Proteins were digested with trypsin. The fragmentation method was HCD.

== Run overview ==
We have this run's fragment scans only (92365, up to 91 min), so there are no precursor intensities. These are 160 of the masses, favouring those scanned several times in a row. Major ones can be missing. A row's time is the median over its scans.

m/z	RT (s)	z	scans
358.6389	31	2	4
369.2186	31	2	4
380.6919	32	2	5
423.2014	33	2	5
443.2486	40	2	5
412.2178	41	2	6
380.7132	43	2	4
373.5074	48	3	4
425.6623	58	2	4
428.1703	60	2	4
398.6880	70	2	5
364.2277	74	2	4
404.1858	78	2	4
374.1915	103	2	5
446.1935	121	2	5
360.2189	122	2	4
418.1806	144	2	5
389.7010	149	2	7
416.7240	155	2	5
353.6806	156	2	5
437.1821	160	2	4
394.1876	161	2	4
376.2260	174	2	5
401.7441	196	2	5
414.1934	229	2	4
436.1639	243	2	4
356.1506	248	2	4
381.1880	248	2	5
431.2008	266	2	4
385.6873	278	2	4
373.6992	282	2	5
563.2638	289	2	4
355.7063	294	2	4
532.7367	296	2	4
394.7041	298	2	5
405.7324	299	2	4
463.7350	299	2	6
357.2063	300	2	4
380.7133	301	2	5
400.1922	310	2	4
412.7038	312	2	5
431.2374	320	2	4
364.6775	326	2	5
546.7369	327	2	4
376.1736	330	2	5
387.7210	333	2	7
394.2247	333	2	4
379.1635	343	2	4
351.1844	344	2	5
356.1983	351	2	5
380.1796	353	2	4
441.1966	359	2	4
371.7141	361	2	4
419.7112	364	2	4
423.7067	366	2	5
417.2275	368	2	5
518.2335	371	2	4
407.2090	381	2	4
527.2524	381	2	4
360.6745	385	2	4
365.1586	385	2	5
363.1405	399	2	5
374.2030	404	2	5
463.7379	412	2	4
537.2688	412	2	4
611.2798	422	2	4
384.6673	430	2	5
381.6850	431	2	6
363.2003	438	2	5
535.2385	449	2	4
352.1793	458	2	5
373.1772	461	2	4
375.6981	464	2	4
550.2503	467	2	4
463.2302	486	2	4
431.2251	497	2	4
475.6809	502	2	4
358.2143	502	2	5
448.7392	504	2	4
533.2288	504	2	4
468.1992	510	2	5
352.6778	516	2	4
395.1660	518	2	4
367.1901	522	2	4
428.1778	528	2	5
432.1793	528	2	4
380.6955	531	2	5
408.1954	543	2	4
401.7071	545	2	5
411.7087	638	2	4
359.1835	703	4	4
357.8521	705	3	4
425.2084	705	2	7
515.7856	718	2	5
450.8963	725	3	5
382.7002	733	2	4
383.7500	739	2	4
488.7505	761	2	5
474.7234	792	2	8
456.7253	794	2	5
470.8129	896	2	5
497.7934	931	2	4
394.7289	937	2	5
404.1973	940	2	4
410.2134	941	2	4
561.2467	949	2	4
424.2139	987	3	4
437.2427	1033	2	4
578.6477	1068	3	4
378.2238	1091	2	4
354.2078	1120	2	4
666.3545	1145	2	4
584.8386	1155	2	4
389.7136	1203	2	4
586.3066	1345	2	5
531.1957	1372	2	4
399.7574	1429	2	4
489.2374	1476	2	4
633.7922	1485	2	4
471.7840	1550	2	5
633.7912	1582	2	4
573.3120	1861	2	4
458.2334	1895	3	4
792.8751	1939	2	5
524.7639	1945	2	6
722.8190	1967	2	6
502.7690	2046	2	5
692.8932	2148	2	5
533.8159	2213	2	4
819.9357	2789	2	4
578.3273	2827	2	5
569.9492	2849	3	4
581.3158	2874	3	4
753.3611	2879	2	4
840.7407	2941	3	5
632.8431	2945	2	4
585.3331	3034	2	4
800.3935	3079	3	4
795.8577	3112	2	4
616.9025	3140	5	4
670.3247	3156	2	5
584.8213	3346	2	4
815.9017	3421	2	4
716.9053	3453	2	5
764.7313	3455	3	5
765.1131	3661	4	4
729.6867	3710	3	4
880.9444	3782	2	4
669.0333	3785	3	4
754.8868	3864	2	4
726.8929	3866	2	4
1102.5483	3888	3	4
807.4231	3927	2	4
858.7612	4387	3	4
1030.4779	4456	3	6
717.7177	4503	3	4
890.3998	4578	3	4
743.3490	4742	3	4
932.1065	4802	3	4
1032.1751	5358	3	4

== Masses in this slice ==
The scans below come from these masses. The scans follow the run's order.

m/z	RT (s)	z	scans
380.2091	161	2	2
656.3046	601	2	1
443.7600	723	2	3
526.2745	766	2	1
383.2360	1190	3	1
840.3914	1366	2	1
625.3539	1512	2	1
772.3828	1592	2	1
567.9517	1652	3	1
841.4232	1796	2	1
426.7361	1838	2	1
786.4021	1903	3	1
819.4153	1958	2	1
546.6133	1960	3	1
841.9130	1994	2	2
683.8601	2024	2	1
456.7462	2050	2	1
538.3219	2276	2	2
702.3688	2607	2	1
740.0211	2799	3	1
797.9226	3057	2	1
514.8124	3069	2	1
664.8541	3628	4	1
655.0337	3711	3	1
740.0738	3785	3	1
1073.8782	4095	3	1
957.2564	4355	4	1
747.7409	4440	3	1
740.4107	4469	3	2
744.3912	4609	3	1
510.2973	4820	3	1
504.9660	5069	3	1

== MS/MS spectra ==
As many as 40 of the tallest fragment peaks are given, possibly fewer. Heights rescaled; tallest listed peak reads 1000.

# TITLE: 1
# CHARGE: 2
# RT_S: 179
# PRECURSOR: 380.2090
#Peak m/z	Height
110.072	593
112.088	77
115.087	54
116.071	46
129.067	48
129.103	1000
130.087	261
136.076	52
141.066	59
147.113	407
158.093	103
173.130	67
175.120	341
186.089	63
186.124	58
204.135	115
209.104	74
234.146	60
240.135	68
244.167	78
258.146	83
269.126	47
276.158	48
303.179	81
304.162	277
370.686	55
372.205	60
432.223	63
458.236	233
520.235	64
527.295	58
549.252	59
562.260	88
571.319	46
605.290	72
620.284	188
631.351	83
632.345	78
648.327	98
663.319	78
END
First choice: GAAKEAGR
Estimated probability: 0.50
Alternatives: AGGGTLAGR - 0.05
What each peak is (first sequence):
R-NH3 immonium	112.09
b2+	129.07
y1-NH3+	158.09
y1+	175.12
y3+	303.18
y4+	432.22
y6+	631.35

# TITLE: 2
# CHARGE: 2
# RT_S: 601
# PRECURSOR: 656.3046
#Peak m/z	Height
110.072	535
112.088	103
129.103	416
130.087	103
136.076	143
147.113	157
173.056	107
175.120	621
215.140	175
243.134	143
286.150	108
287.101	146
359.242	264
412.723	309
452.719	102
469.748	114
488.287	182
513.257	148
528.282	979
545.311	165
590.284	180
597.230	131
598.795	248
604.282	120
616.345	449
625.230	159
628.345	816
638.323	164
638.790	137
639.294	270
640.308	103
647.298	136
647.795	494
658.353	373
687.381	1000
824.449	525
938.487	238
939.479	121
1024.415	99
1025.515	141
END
First choice: DGNSNHAQEALR
Estimated probability: 0.99
Alternatives: -
What each peak is:
H immonium	110.07
R-NH3 immonium	112.09
b2+	173.06
y1+	175.12
b3+	287.10
y3+	359.24
y7++	412.72
y8++	469.75
y4+	488.29
y9++	513.26
y11-NH3++	590.28
y11++	598.80
y5+	616.35
b6+	625.23
precursor-H2O++	647.30
precursor-NH3++	647.80
y6+	687.38
y7+	824.45
y8+	938.49
b10+	1024.42
y9+	1025.52

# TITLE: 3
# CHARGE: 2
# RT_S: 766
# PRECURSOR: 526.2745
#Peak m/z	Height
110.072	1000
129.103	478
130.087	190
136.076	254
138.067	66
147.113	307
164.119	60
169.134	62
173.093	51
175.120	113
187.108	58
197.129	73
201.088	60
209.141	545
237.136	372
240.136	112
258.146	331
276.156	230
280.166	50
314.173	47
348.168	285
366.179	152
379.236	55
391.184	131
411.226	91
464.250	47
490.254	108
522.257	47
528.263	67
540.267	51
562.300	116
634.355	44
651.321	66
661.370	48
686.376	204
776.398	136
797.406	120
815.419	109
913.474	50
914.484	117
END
First choice: HVEPAIEEK
Estimated probability: 0.99
Alternatives: -
What each peak is:
H immonium	110.07
y1-H2O+	129.10
y1-NH3+	130.09
y1+	147.11
a2+	209.14
b2+	237.14
y2-H2O+	258.15
y2+	276.16
int AIE	314.17
b3-H2O+	348.17
b3+	366.18
int EPAI	411.23
int PAIEE	540.27
y6+	686.38
b7+	776.40
y7-H2O+	797.41
y7+	815.42
y8+	914.48

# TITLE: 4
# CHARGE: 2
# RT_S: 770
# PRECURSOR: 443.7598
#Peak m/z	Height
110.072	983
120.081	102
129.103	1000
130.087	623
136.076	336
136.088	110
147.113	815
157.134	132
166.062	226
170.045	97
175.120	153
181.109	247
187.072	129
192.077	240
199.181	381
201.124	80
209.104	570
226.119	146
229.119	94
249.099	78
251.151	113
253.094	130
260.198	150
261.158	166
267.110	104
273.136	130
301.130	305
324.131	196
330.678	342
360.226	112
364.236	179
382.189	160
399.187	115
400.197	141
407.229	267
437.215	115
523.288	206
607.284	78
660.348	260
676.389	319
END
First choice: LIHYVNK
Estimated probability: 0.95
Alternatives: -
What each peak is:
H immonium	110.07
y1-H2O+	129.10
y1-NH3+	130.09
Y immonium	136.08
y1+	147.11
a2+	199.18
int IH	251.15
y2+	261.16
int HY-CO	273.14
int HY	301.13
y5++	330.68
y3+	360.23
b3+	364.24
int HYV	400.20
y4+	523.29
y5+	660.35

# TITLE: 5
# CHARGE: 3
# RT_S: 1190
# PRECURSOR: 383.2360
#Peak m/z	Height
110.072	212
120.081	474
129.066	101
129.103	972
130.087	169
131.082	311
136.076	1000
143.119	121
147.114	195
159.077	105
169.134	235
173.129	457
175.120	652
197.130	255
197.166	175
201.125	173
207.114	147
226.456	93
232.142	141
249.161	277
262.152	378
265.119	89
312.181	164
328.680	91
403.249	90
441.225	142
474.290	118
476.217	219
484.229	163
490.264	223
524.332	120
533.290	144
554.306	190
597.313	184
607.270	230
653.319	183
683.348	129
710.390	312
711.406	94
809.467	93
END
First choice: KIPVLLHDGR
Estimated probability: 0.99
Alternatives: -
What each peak is:
H immonium	110.07
y1+	175.12
y2+	232.14
y4+	484.23
y5+	597.31
y7+	809.47

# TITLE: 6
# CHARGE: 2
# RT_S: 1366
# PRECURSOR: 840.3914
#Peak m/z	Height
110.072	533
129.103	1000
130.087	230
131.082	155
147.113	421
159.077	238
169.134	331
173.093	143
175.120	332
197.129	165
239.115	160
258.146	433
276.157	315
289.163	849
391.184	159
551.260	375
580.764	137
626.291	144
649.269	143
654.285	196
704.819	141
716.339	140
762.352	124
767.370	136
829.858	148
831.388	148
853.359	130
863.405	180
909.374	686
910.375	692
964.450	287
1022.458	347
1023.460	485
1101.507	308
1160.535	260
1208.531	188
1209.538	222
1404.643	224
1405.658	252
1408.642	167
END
First choice: SALSGYHTTIEEDEK
Estimated probability: 0.99
Alternatives: -
What each peak is:
H immonium	110.07
y1-H2O+	129.10
y1-NH3+	130.09
a2+	131.08
y1+	147.11
b2+	159.08
int HT	239.12
y2-H2O+	258.15
y2+	276.16
y3+	391.18
y9++	551.26
y5+	649.27
y12++	704.82
b7+	716.34
y6+	762.35
precursor-H2O++	831.39
y7+	863.41
y8+	964.45
y9+	1101.51
b13+	1404.64
b13+ iso1	1405.66
y12+	1408.64

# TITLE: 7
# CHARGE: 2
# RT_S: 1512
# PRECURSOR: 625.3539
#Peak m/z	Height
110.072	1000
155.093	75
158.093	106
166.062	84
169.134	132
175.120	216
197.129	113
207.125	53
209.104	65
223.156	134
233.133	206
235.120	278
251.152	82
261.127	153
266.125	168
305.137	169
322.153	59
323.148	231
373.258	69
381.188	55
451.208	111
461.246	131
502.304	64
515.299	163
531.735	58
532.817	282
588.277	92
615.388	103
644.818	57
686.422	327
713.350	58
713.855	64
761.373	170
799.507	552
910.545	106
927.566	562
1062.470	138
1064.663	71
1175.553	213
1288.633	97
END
First choice: NAHQLAIEVVR
Estimated probability: 0.95
Alternatives: -
What each peak is:
H immonium	110.07
a2+	158.09
y1+	175.12
int AH	209.10
int HQ	266.13
b3-H2O+	305.14
b3+	323.15
y3+	373.26
b4+	451.21
y4+	502.30
y9++	532.82
y5+	615.39
y6+	686.42
y7+	799.51
y8-NH3+	910.55
y8+	927.57

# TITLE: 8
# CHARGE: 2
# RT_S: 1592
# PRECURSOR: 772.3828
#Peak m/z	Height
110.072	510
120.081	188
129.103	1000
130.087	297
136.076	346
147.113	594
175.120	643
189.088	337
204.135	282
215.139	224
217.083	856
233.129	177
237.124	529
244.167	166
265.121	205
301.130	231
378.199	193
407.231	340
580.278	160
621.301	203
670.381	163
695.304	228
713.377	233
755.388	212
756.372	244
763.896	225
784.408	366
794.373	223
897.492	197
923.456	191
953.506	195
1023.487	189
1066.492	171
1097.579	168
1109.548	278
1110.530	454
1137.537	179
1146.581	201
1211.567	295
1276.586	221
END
First choice: SRDYVPYANAPYK
Estimated probability: 0.90
Alternatives: -
What each peak is:
y1-H2O+	129.10
y1-NH3+	130.09
Y immonium	136.08
y1+	147.11
y3+	407.23
b5+	621.30
y8+	923.46
b9+	1066.49
a10+	1109.55
b10+	1137.54
Further peaks fit a co-eluting peptide: SEITSTQVDMASSGK, charge 2, m/z 770.86; its peaks: y2+ 204.14, b2+ 217.08, y4+ 378.20, y6+ 580.28, y7+ 695.30, y8+ 794.37, y10+ 1023.49, y12+ 1211.57

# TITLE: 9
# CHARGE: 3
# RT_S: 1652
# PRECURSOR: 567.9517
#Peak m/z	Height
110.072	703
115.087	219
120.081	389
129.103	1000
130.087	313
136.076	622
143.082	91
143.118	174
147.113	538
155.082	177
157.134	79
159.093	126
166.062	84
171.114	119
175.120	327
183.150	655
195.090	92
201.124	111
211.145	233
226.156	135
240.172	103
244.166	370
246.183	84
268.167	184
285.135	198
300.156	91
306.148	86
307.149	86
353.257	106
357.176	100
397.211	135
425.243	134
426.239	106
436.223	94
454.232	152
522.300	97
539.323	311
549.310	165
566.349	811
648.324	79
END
First choice: AALGVHAAAYEDASEVK
Estimated probability: 0.90
Alternatives: -
What each peak is:
H immonium	110.07
a2+	115.09
y1-H2O+	129.10
y1-NH3+	130.09
Y immonium	136.08
b2+	143.08
y1+	147.11
y2+	246.18
int AAY	306.15
y6+	648.32

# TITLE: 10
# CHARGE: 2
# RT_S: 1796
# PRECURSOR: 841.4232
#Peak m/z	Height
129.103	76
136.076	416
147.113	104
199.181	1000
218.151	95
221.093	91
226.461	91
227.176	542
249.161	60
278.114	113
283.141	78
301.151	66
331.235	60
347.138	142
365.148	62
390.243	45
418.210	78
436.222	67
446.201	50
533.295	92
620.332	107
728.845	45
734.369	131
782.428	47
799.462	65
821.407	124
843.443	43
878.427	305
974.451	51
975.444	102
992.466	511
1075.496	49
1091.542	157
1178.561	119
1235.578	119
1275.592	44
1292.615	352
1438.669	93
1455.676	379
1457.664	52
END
First choice: IIYGGSVNGSNSSDLAK
Estimated probability: 0.99
Alternatives: -
What each peak is:
y1-H2O+	129.10
Y immonium	136.08
y1+	147.11
a2+	199.18
y2+	218.15
int YG	221.09
b2+	227.18
int YGG	278.11
int SVN-H2O	283.14
int SVN	301.15
y3+	331.24
int YGGS	365.15
b3+	390.24
y5+	533.30
y6+	620.33
y7+	734.37
y8+	821.41
b9-H2O+	843.44
y9+	878.43
y10-H2O+	974.45
y10-NH3+	975.44
y10+	992.47
y11+	1091.54
y12+	1178.56
y13+	1235.58
y14-NH3+	1275.59
y14+	1292.62
y15-NH3+	1438.67
y15+	1455.68

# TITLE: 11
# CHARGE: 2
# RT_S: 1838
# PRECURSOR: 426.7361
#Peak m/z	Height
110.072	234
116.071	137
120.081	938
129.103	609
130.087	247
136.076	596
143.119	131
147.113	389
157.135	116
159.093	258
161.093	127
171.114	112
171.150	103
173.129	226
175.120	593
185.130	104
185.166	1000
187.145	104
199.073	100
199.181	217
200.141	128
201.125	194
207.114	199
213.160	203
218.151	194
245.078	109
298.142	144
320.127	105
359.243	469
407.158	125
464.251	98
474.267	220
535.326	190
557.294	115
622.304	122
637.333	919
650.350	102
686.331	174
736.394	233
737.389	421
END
First choice: no reliable match

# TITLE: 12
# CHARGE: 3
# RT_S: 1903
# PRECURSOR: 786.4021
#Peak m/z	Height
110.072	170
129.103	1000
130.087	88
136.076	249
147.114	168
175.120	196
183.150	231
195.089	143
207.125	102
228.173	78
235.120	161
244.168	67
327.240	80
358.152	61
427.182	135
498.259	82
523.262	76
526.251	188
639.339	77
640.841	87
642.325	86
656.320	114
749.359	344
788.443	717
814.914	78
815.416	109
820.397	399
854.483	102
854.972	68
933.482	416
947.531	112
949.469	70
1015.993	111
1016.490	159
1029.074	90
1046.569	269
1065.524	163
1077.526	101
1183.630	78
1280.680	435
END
First choice: KVVSEADGYQPHLIAPEQGYR
Estimated probability: 0.99
Alternatives: -
What each peak is:
H immonium	110.07
Y immonium	136.08
y1+	175.12
int PH-CO	207.13
b2+	228.17
int PH	235.12
b3+	327.24
y4+	523.26
y11++	640.84
b12++	656.32
y6+	749.36
y14++	814.91
y14++ iso1	815.42
y7+	820.40
y8+	933.48
b9+	949.47
y18++	1015.99
y18++ iso1	1016.49
y9+	1046.57
y19++	1065.52
b10+	1077.53
y10+	1183.63
y11+	1280.68

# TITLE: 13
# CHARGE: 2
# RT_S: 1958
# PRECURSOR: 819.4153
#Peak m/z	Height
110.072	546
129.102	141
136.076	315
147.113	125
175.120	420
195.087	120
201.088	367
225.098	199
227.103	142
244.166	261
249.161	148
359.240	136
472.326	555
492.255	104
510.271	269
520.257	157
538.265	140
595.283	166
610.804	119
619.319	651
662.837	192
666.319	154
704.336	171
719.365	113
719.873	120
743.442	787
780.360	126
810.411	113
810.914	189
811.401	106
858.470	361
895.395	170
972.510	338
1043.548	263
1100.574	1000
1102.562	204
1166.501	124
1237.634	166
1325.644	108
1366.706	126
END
First choice: AELSHGANN(deam)GVDIAIR
Estimated probability: 0.99
Alternatives: -
What each peak is:
H immonium	110.07
y1+	175.12
int HG	195.09
b2+	201.09
int SH	225.10
y3+	359.24
y4+	472.33
a5+	510.27
b5-H2O+	520.26
b5+	538.27
b6+	595.28
y12-NH3++	610.80
y12++	619.32
y13++	662.84
b7+	666.32
y7+	743.44
b8+	780.36
precursor-H2O++	810.41
precursor-NH3++	810.91
y8+	858.47
b9+	895.40
y9+	972.51
y10+	1043.55
y11+	1100.57
b12+	1166.50
y12+	1237.63

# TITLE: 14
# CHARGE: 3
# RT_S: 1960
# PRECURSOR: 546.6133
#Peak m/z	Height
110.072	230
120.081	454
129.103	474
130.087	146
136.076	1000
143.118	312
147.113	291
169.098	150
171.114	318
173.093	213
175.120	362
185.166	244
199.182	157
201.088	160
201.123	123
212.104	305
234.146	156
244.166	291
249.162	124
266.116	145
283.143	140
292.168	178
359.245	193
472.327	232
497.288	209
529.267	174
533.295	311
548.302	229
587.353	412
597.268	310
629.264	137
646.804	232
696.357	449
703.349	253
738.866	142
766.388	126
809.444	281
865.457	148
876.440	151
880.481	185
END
The same neutral mass as scan 13, in a different charge state and at about the same time. The peaks in common include scan 13's b2+, y1+, y3+ and y4+.
First choice: AELSHGANN(deam)GVDIAIR
Estimated probability: 0.60
Alternatives: AELSHGAN(deam)NGVDIAIR - 0.15
What each peak is (first sequence):
H immonium	110.07
a2+	173.09
y1+	175.12
b2+	201.09
y3+	359.25
y4+	472.33
y5+	587.35

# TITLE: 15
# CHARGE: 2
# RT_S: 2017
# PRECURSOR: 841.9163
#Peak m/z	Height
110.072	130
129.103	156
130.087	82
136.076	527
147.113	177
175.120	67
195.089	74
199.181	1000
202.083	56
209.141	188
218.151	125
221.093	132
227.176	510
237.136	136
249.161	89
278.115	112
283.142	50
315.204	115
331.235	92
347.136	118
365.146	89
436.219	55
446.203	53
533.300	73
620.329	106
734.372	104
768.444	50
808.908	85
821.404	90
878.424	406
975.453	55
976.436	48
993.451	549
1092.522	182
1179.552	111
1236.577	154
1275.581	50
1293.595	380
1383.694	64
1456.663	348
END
Compared with scan 10, this peptide measures about 0.99 Da heavier. The peaks in common include scan 10's y1+, y2+, y3+, y5+, y6+, y7+, y8+ and y9+. Shifted by that mass: that scan's y10+ to 993.45, y11+ to 1092.52, y12+ to 1179.55, y13+ to 1236.58, y14+ to 1293.60.
First choice: IIYGGSVN(deam)GSNSSDLAK
Estimated probability: 0.99
Alternatives: -
What each peak is:
y1-H2O+	129.10
y1-NH3+	130.09
Y immonium	136.08
y1+	147.11
a2+	199.18
int SN	202.08
y2+	218.15
int YG	221.09
b2+	227.18
int YGG	278.12
y3+	331.24
int YGGS	365.15
y5+	533.30
y6+	620.33
y7+	734.37
y8+	821.40
y9+	878.42
y10+	993.45
y11+	1092.52
y12+	1179.55
y13+	1236.58
y14-H2O+	1275.58
y14+	1293.60
y15+	1456.66

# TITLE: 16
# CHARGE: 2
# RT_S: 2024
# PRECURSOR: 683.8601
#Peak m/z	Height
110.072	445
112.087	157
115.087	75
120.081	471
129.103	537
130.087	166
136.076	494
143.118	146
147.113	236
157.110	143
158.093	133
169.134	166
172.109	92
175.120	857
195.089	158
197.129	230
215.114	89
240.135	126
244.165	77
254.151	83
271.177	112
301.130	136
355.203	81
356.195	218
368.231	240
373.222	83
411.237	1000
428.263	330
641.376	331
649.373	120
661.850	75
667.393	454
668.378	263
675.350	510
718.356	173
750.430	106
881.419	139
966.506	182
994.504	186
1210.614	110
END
First choice: RGEFVEYIPTR
Estimated probability: 0.99
Alternatives: -
What each peak is:
R-NH3 immonium	112.09
F immonium	120.08
Y immonium	136.08
y1-H2O+	157.11
y1-NH3+	158.09
y1+	175.12
y3-NH3+	356.20
y3+	373.22
y5+	649.37
precursor-NH3++	675.35
b6+	718.36
b7+	881.42
a8+	966.51
b8+	994.50
y10+	1210.61

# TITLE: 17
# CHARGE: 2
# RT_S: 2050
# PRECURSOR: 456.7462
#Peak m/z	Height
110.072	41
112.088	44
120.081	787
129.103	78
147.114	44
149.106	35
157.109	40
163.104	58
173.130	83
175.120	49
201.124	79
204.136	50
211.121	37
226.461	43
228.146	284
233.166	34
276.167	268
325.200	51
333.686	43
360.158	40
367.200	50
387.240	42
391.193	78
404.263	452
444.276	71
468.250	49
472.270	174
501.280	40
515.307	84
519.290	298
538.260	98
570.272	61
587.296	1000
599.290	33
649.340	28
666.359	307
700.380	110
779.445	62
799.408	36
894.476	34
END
First choice: LSLMTYGK
Estimated probability: 0.90
Alternatives: -
What each peak is:
y1-H2O+	129.10
y1+	147.11
a2+	173.13
b2+	201.12
y2+	204.14
y3+	367.20
y4+	468.25
y5+	599.29
y7+	799.41

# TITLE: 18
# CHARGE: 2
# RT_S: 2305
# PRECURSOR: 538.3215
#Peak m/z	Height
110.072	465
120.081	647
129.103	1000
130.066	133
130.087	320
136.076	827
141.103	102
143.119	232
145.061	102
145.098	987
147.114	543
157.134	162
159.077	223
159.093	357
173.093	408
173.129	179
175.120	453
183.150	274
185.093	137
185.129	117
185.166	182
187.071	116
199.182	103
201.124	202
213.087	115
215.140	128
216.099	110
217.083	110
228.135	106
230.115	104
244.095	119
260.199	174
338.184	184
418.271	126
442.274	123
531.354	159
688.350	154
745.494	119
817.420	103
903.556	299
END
First choice: TAGTTILSAIK
Estimated probability: 0.99
Alternatives: -
What each peak is:
y1-H2O+	129.10
y1-NH3+	130.09
a2+	145.10
y1+	147.11
b2+	173.09
b3+	230.12
y2+	260.20
y4+	418.27
y5+	531.35
y7+	745.49
y9+	903.56

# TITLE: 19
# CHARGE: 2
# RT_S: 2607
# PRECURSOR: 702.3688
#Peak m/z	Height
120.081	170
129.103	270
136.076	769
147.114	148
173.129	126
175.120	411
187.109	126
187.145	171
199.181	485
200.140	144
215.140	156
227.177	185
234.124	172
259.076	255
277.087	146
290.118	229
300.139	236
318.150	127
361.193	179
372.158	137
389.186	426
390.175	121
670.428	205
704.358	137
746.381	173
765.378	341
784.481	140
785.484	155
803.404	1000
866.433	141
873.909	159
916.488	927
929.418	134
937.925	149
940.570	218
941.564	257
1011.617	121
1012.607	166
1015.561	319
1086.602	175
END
First choice: VSMAVIGTINGEGR
Estimated probability: 0.99
Alternatives: -
What each peak is:
y1+	175.12
b2+	187.11
int SMA	290.12
b3-H2O+	300.14
b3+	318.15
a4+	361.19
b4+	389.19
y7+	746.38
y8+	803.40
y9+	916.49
y10+	1015.56
y11+	1086.60

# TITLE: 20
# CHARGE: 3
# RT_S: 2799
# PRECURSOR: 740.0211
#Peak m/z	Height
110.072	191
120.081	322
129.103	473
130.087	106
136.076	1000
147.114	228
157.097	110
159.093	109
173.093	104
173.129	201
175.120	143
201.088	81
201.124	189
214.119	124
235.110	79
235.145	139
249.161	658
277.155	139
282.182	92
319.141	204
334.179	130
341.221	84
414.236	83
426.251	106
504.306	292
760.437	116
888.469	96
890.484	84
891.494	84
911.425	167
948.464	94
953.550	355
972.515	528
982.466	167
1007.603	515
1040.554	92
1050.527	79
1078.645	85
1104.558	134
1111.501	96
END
First choice: YIGVSNETSYGVM(ox)EFVHAAK
Estimated probability: 0.90
Alternatives: -
What each peak is:
H immonium	110.07
F immonium	120.08
y1-H2O+	129.10
y1-NH3+	130.09
Y immonium	136.08
y1+	147.11
int GV	157.10
y2-NH3+	201.12
a2+	249.16
b2+	277.16
b3+	334.18
y4+	426.25
y8+	948.46
y10-CH4SO+	1040.55
y10+	1104.56

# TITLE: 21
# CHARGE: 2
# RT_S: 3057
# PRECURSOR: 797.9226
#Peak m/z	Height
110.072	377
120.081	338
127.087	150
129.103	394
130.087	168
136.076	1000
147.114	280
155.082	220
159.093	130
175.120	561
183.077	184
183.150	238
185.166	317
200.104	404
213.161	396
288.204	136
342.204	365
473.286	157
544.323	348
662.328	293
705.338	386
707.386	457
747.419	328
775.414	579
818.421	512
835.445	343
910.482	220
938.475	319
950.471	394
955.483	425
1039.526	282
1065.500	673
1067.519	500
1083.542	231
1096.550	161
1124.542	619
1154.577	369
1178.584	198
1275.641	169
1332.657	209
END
First choice: VLEVAQHLGENMVR
Estimated probability: 0.99
Alternatives: -
What each peak is:
H immonium	110.07
y1+	175.12
a2+	185.17
b2+	213.16
b3+	342.20
y6+	705.34
y7+	818.42
y8+	955.48
y9+	1083.54
y10+	1154.58

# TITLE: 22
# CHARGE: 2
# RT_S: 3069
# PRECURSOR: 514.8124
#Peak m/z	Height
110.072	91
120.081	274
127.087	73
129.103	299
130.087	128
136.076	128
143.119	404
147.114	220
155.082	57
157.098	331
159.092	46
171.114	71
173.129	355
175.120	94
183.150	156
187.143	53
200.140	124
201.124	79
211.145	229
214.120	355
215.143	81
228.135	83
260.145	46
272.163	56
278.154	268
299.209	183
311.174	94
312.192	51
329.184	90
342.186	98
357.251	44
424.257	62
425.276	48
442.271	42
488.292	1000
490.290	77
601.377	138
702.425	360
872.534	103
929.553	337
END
First choice: VGGITLPIMK
Estimated probability: 0.99
Alternatives: -
What each peak is:
a2+	129.10
y1-NH3+	130.09
int GI-CO	143.12
y1+	147.11
b2+	157.10
int GI	171.11
int LP-CO	183.15
int LP	211.15
b3+	214.12
int GGI	228.14
y2-H2O+	260.15
int GIT	272.16
y2+	278.15
int TLP	312.19
int GGIT	329.18
int PIM	342.19
int ITLP	425.28
y4+	488.29
y5+	601.38
y6+	702.43
y8+	872.53
y9+	929.55

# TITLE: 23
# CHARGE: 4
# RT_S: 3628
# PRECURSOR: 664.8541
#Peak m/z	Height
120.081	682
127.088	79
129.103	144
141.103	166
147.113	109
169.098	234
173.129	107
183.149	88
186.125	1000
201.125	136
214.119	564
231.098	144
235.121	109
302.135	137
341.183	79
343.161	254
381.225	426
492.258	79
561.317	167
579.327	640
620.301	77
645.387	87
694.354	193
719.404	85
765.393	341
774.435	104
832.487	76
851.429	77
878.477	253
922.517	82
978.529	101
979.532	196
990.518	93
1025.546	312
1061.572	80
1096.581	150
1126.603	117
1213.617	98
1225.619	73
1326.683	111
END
First choice: NVEPAPKDPILGVTEAFLADPTPHK
Estimated probability: 0.99
Alternatives: -
What each peak is:
F immonium	120.08
y1-H2O+	129.10
int PA-CO	141.10
y1+	147.11
int PA	169.10
int VT-CO	173.13
a2+	186.13
int VT	201.13
b2+	214.12
int TE	231.10
int PH	235.12
int TEA	302.14
int PKD	341.18
b3+	343.16
y3+	381.23
y5-H2O+	561.32
y5+	579.33
y6+	694.35
y7+	765.39
b8+	851.43
y8+	878.48
y9+	1025.55
b10+	1061.57
y10+	1096.58
y11+	1225.62
y12+	1326.68

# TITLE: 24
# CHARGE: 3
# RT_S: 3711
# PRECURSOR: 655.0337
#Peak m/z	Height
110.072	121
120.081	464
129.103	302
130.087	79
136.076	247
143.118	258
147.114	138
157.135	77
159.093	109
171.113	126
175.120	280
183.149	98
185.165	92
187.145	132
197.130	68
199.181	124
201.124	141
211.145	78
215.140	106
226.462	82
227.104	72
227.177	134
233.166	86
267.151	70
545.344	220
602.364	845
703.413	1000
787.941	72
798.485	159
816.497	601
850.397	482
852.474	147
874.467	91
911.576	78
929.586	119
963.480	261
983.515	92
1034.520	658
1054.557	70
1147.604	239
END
First choice: KSQYLDDIAILTGGTVIR
Estimated probability: 0.99
Alternatives: -
What each peak is:
Y immonium	136.08
y1+	175.12
int LT-CO	187.15
int LT-H2O	197.13
int IL-CO	199.18
int TV	201.12
int LT	215.14
int IL	227.18
y5+	545.34
y6+	602.36
y7+	703.41
y8-H2O+	798.49
y8+	816.50
b7+	850.40
y9-H2O+	911.58
y9+	929.59
b8+	963.48
b9+	1034.52
b10+	1147.60

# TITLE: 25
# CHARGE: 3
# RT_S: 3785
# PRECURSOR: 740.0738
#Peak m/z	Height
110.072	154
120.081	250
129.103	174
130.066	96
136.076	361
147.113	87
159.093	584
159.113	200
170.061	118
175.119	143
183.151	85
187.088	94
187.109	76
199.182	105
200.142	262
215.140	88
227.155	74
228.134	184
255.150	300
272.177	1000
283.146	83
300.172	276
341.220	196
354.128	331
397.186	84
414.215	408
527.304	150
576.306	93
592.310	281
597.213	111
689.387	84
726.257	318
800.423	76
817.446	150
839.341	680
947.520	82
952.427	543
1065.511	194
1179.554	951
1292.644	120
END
First choice: LLQQVSQVYQTIQIDNISK
Estimated probability: 0.60
Alternatives: -
What each peak is:
y1-H2O+	129.10
Y immonium	136.08
y1+	147.11
a2+	199.18
y5+	576.31
y6+	689.39
y7-NH3+	800.42
y7+	817.45

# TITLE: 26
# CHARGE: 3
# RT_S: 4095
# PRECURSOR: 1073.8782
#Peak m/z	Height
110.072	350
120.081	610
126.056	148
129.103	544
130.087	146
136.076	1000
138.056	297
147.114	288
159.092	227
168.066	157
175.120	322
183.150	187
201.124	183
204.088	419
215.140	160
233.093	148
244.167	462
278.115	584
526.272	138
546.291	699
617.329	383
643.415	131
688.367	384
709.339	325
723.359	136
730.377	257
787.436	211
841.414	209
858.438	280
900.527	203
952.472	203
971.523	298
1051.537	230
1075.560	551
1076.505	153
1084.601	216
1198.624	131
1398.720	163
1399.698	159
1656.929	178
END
First choice: HFNPVQTQVFTVLYNSDDNVLVAAPTGSGK at M+1
Estimated probability: 0.85
Alternatives: -
What each peak is:
H immonium	110.07
F immonium	120.08
y1-H2O+	129.10
y1-NH3+	130.09
Y immonium	136.08
y1+	147.11
int TV	201.12
int YN	278.12
b9++	526.27
y6+	546.29
y7+	617.33
y8+	688.37
b6+	723.36
y9+	787.44
y10+	900.53
b8+	952.47
b9+	1051.54
b12+	1398.72

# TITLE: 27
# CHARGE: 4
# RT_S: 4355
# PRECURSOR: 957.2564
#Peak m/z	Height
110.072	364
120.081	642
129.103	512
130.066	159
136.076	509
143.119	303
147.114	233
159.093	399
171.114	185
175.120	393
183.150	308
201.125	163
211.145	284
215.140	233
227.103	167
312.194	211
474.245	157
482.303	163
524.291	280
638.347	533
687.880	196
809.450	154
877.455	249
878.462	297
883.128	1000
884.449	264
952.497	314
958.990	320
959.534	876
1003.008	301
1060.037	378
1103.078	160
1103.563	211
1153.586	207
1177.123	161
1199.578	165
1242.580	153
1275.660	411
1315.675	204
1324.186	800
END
First choice: GLPLTPESLASLPPFTSITFN(deam)AKDSIGENRKPEVAK
Estimated probability: 0.40
Alternatives: GLPLTPESLASLPPFTSITFNAKDSIGEN(deam)RKPEVAK - 0.35
What each peak is (first sequence):
F immonium	120.08
y1-H2O+	129.10
a2+	143.12
y1+	147.11
b2+	171.11
int LP-CO	183.15
y2-NH3+	201.13
int LP	211.15
int LT	215.14
int PE	227.10
int PLT	312.19
b5+	482.30
y14+++	524.29
y24+++	883.13
y17++	952.50
y18++	1003.01
y20++	1103.08
y21++	1153.59
y23++	1275.66
y24-NH3++	1315.68
y24++	1324.19

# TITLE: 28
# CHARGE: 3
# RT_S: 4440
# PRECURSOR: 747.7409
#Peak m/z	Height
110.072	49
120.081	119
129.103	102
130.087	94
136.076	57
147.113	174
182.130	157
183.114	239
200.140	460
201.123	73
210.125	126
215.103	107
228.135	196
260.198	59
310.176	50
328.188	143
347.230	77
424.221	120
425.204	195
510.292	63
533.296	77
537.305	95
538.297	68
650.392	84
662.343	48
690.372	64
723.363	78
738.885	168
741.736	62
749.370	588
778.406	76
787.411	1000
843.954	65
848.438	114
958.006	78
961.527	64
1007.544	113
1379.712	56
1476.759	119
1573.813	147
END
First choice: QVVDIIPPGPELLVSEGESIK with a sodium ion in place of a proton (+21.982 Da); the site is not settled
Estimated probability: 0.90
Alternatives: -
What each peak is:
y1-H2O+	129.10
y1-NH3+	130.09
y1+	147.11
int SI-H2O	183.11
a2+	200.14
int SI	201.12
b2-H2O+	210.13
int VD	215.10
b2+	228.14
y2+	260.20
b3-NH3+	310.18
int VDI	328.19
y3+	347.23
b4-H2O+	424.22
b4-NH3+	425.20
y5+	533.30
b5-H2O+	537.31
b6-H2O+	650.39
y6+	662.34
y14++	738.89
precursor-H2O+++	741.74
y7+	749.37
y15-H2O++	778.41
y15++	787.41
y16++	843.95
y8+	848.44
y18++	958.01
y9+	961.53
y19++	1007.54
y13+	1379.71
y14+	1476.76
y15+	1573.81

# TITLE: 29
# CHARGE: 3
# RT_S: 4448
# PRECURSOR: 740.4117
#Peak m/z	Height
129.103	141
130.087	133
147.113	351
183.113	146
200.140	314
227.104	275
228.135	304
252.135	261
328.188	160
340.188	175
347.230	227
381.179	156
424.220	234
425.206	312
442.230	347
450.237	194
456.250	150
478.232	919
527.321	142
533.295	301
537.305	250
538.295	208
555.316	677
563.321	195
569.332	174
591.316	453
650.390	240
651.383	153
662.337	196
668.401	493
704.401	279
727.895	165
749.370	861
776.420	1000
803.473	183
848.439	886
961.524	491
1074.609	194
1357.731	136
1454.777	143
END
Compared with scan 28, the neutral mass is about 21.99 Da lighter. Shared peaks include scan 28's b2+, y1+, y3+, y5+, y6+, y7+, y8+ and y9+. Shifted by that mass, divided by the ion's charge: scan 28's y13+ to 1357.73, y14+ to 1454.78, y14++ to 727.90, y15++ to 776.42.
First choice: QVVDIIPPGPELLVSEGESIK
Estimated probability: 0.99
Alternatives: -
What each peak is:
y1-H2O+	129.10
y1-NH3+	130.09
y1+	147.11
a2+	200.14
int PE	227.10
b2+	228.14
int PPG	252.14
int VDI	328.19
int PEL	340.19
y3+	347.23
int PGPE	381.18
b4-H2O+	424.22
b4-NH3+	425.21
b4+	442.23
int PPGPE	478.23
a5+	527.32
y5+	533.30
b5-H2O+	537.31
b5-NH3+	538.30
b5+	555.32
int PPGPEL	591.32
b6-H2O+	650.39
y6+	662.34
b6+	668.40
y14++	727.90
y7+	749.37
y15++	776.42
y8+	848.44
y9+	961.52
y10+	1074.61
y13+	1357.73
y14+	1454.78

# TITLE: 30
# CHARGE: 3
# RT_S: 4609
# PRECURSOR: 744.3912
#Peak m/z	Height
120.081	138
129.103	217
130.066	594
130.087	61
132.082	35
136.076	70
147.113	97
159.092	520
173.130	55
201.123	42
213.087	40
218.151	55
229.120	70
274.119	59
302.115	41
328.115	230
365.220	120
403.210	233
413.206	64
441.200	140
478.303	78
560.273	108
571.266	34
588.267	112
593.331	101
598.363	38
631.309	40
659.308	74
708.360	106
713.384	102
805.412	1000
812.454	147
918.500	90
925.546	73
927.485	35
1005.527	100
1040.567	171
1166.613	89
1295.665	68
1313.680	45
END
First choice: IKENLDVLDWSIPDDLFAK
Estimated probability: 0.99
Alternatives: -
What each peak is:
F immonium	120.08
y1-H2O+	129.10
y1-NH3+	130.09
y1+	147.11
W immonium	159.09
y2-NH3+	201.12
int PD	213.09
y2+	218.15
int LD	229.12
int WS	274.12
int DW	302.12
int PDD	328.12
y3+	365.22
y7++	403.21
int SIPD	413.21
int IPDD	441.20
y4+	478.30
int PDDLF	588.27
y5+	593.33
b5+	598.36
int PDDLFA	659.31
y6+	708.36
b6+	713.38
y7+	805.41
b7+	812.45
y8+	918.50
b8+	925.55
y9+	1005.53
b9+	1040.57
b11-H2O+	1295.67
b11+	1313.68

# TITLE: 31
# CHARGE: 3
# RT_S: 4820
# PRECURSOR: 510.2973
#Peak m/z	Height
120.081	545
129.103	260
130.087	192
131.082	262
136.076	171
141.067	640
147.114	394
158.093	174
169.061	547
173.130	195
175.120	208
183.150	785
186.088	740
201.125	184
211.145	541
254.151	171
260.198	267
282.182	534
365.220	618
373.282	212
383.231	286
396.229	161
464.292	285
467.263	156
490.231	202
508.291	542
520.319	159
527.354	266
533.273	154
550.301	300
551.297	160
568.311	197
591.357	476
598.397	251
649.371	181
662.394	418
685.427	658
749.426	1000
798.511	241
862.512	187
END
First choice: ANPLATVLSAAM(ox)LLK
Estimated probability: 0.99
Alternatives: -
What each peak is:
y1-H2O+	129.10
y1-NH3+	130.09
y1+	147.11
a2+	158.09
b2-NH3+	169.06
int TV-CO	173.13
int PL-CO	183.15
b2+	186.09
int TV	201.13
int PL	211.15
y2+	260.20
int PLA	282.18
y3+	373.28
int PLAT	383.23
b4+	396.23
b5+	467.26
y4+	520.32
y5-CH4SO+	527.35
b6-H2O+	550.30
b6+	568.31
y5+	591.36
y6-CH4SO+	598.40
b7-H2O+	649.37
y6+	662.39
y7-CH4SO+	685.43
y7+	749.43
y8-CH4SO+	798.51
y8+	862.51

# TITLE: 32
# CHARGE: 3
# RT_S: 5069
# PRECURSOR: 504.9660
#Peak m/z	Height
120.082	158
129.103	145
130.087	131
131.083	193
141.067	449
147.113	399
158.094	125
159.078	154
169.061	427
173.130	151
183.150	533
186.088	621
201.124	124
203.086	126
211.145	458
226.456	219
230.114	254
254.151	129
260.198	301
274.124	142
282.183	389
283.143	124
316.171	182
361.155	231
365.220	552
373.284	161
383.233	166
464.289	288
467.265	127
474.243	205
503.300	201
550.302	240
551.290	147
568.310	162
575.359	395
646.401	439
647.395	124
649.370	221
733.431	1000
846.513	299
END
Compared with scan 31, the neutral mass is about 15.99 Da lighter. Recurring here: scan 31's b2+, b5+, b6+, y1+, y2+ and y3+. Shifted by that mass: that scan's y5+ to 575.36, y6+ to 646.40, y7+ to 733.43, y8+ to 846.51.
First choice: ANPLATVLSAAMLLK
Estimated probability: 0.99
Alternatives: -
What each peak is:
y1-H2O+	129.10
y1-NH3+	130.09
int SA-CO	131.08
int SA-H2O	141.07
y1+	147.11
a2+	158.09
int SA	159.08
b2-NH3+	169.06
int TV-CO	173.13
int PL-CO	183.15
b2+	186.09
int TV	201.12
int AM	203.09
int PL	211.15
int SAA	230.11
y2+	260.20
int AAM	274.12
int PLA	282.18
b3+	283.14
int AML	316.17
int SAAM	361.16
y3+	373.28
int PLAT	383.23
y9-H2O++	464.29
b5+	467.27
b6-H2O+	550.30
b6-NH3+	551.29
b6+	568.31
y5+	575.36
y6+	646.40
b7-H2O+	649.37
y7+	733.43
y8+	846.51

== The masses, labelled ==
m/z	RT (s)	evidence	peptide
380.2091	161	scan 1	GAAKEAGR (uncertain)
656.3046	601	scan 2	DGNSNHAQEALR
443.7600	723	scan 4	LIHYVNK
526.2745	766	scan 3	HVEPAIEEK
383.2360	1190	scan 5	KIPVLLHDGR
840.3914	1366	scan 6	SALSGYHTTIEEDEK
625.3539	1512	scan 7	NAHQLAIEVVR
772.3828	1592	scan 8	SRDYVPYANAPYK
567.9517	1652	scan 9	AALGVHAAAYEDASEVK
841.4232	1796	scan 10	IIYGGSVNGSNSSDLAK
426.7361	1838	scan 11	unlabelled
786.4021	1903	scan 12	KVVSEADGYQPHLIAPEQGYR
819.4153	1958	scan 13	AELSHGANN(deam)GVDIAIR
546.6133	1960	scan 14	AELSHGANN(deam)GVDIAIR (uncertain)
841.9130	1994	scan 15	IIYGGSVN(deam)GSNSSDLAK
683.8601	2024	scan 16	RGEFVEYIPTR
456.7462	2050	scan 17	LSLMTYGK
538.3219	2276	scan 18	TAGTTILSAIK
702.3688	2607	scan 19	VSMAVIGTINGEGR
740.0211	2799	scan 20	YIGVSNETSYGVM(ox)EFVHAAK
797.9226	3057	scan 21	VLEVAQHLGENMVR
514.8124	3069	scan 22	VGGITLPIMK
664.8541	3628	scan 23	NVEPAPKDPILGVTEAFLADPTPHK
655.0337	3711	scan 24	KSQYLDDIAILTGGTVIR
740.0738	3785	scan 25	LLQQVSQVYQTIQIDNISK (uncertain)
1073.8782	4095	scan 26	HFNPVQTQVFTVLYNSDDNVLVAAPTGSGK at M+1
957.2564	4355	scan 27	GLPLTPESLASLPPFTSITFN(deam)AKDSIGENRKPEVAK (only a guess)
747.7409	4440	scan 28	QVVDIIPPGPELLVSEGESIK, carrying a sodium ion in place of a proton (+21.982 Da) at an undetermined site
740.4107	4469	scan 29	QVVDIIPPGPELLVSEGESIK
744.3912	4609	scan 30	IKENLDVLDWSIPDDLFAK
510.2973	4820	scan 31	ANPLATVLSAAM(ox)LLK
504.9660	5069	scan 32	ANPLATVLSAAMLLK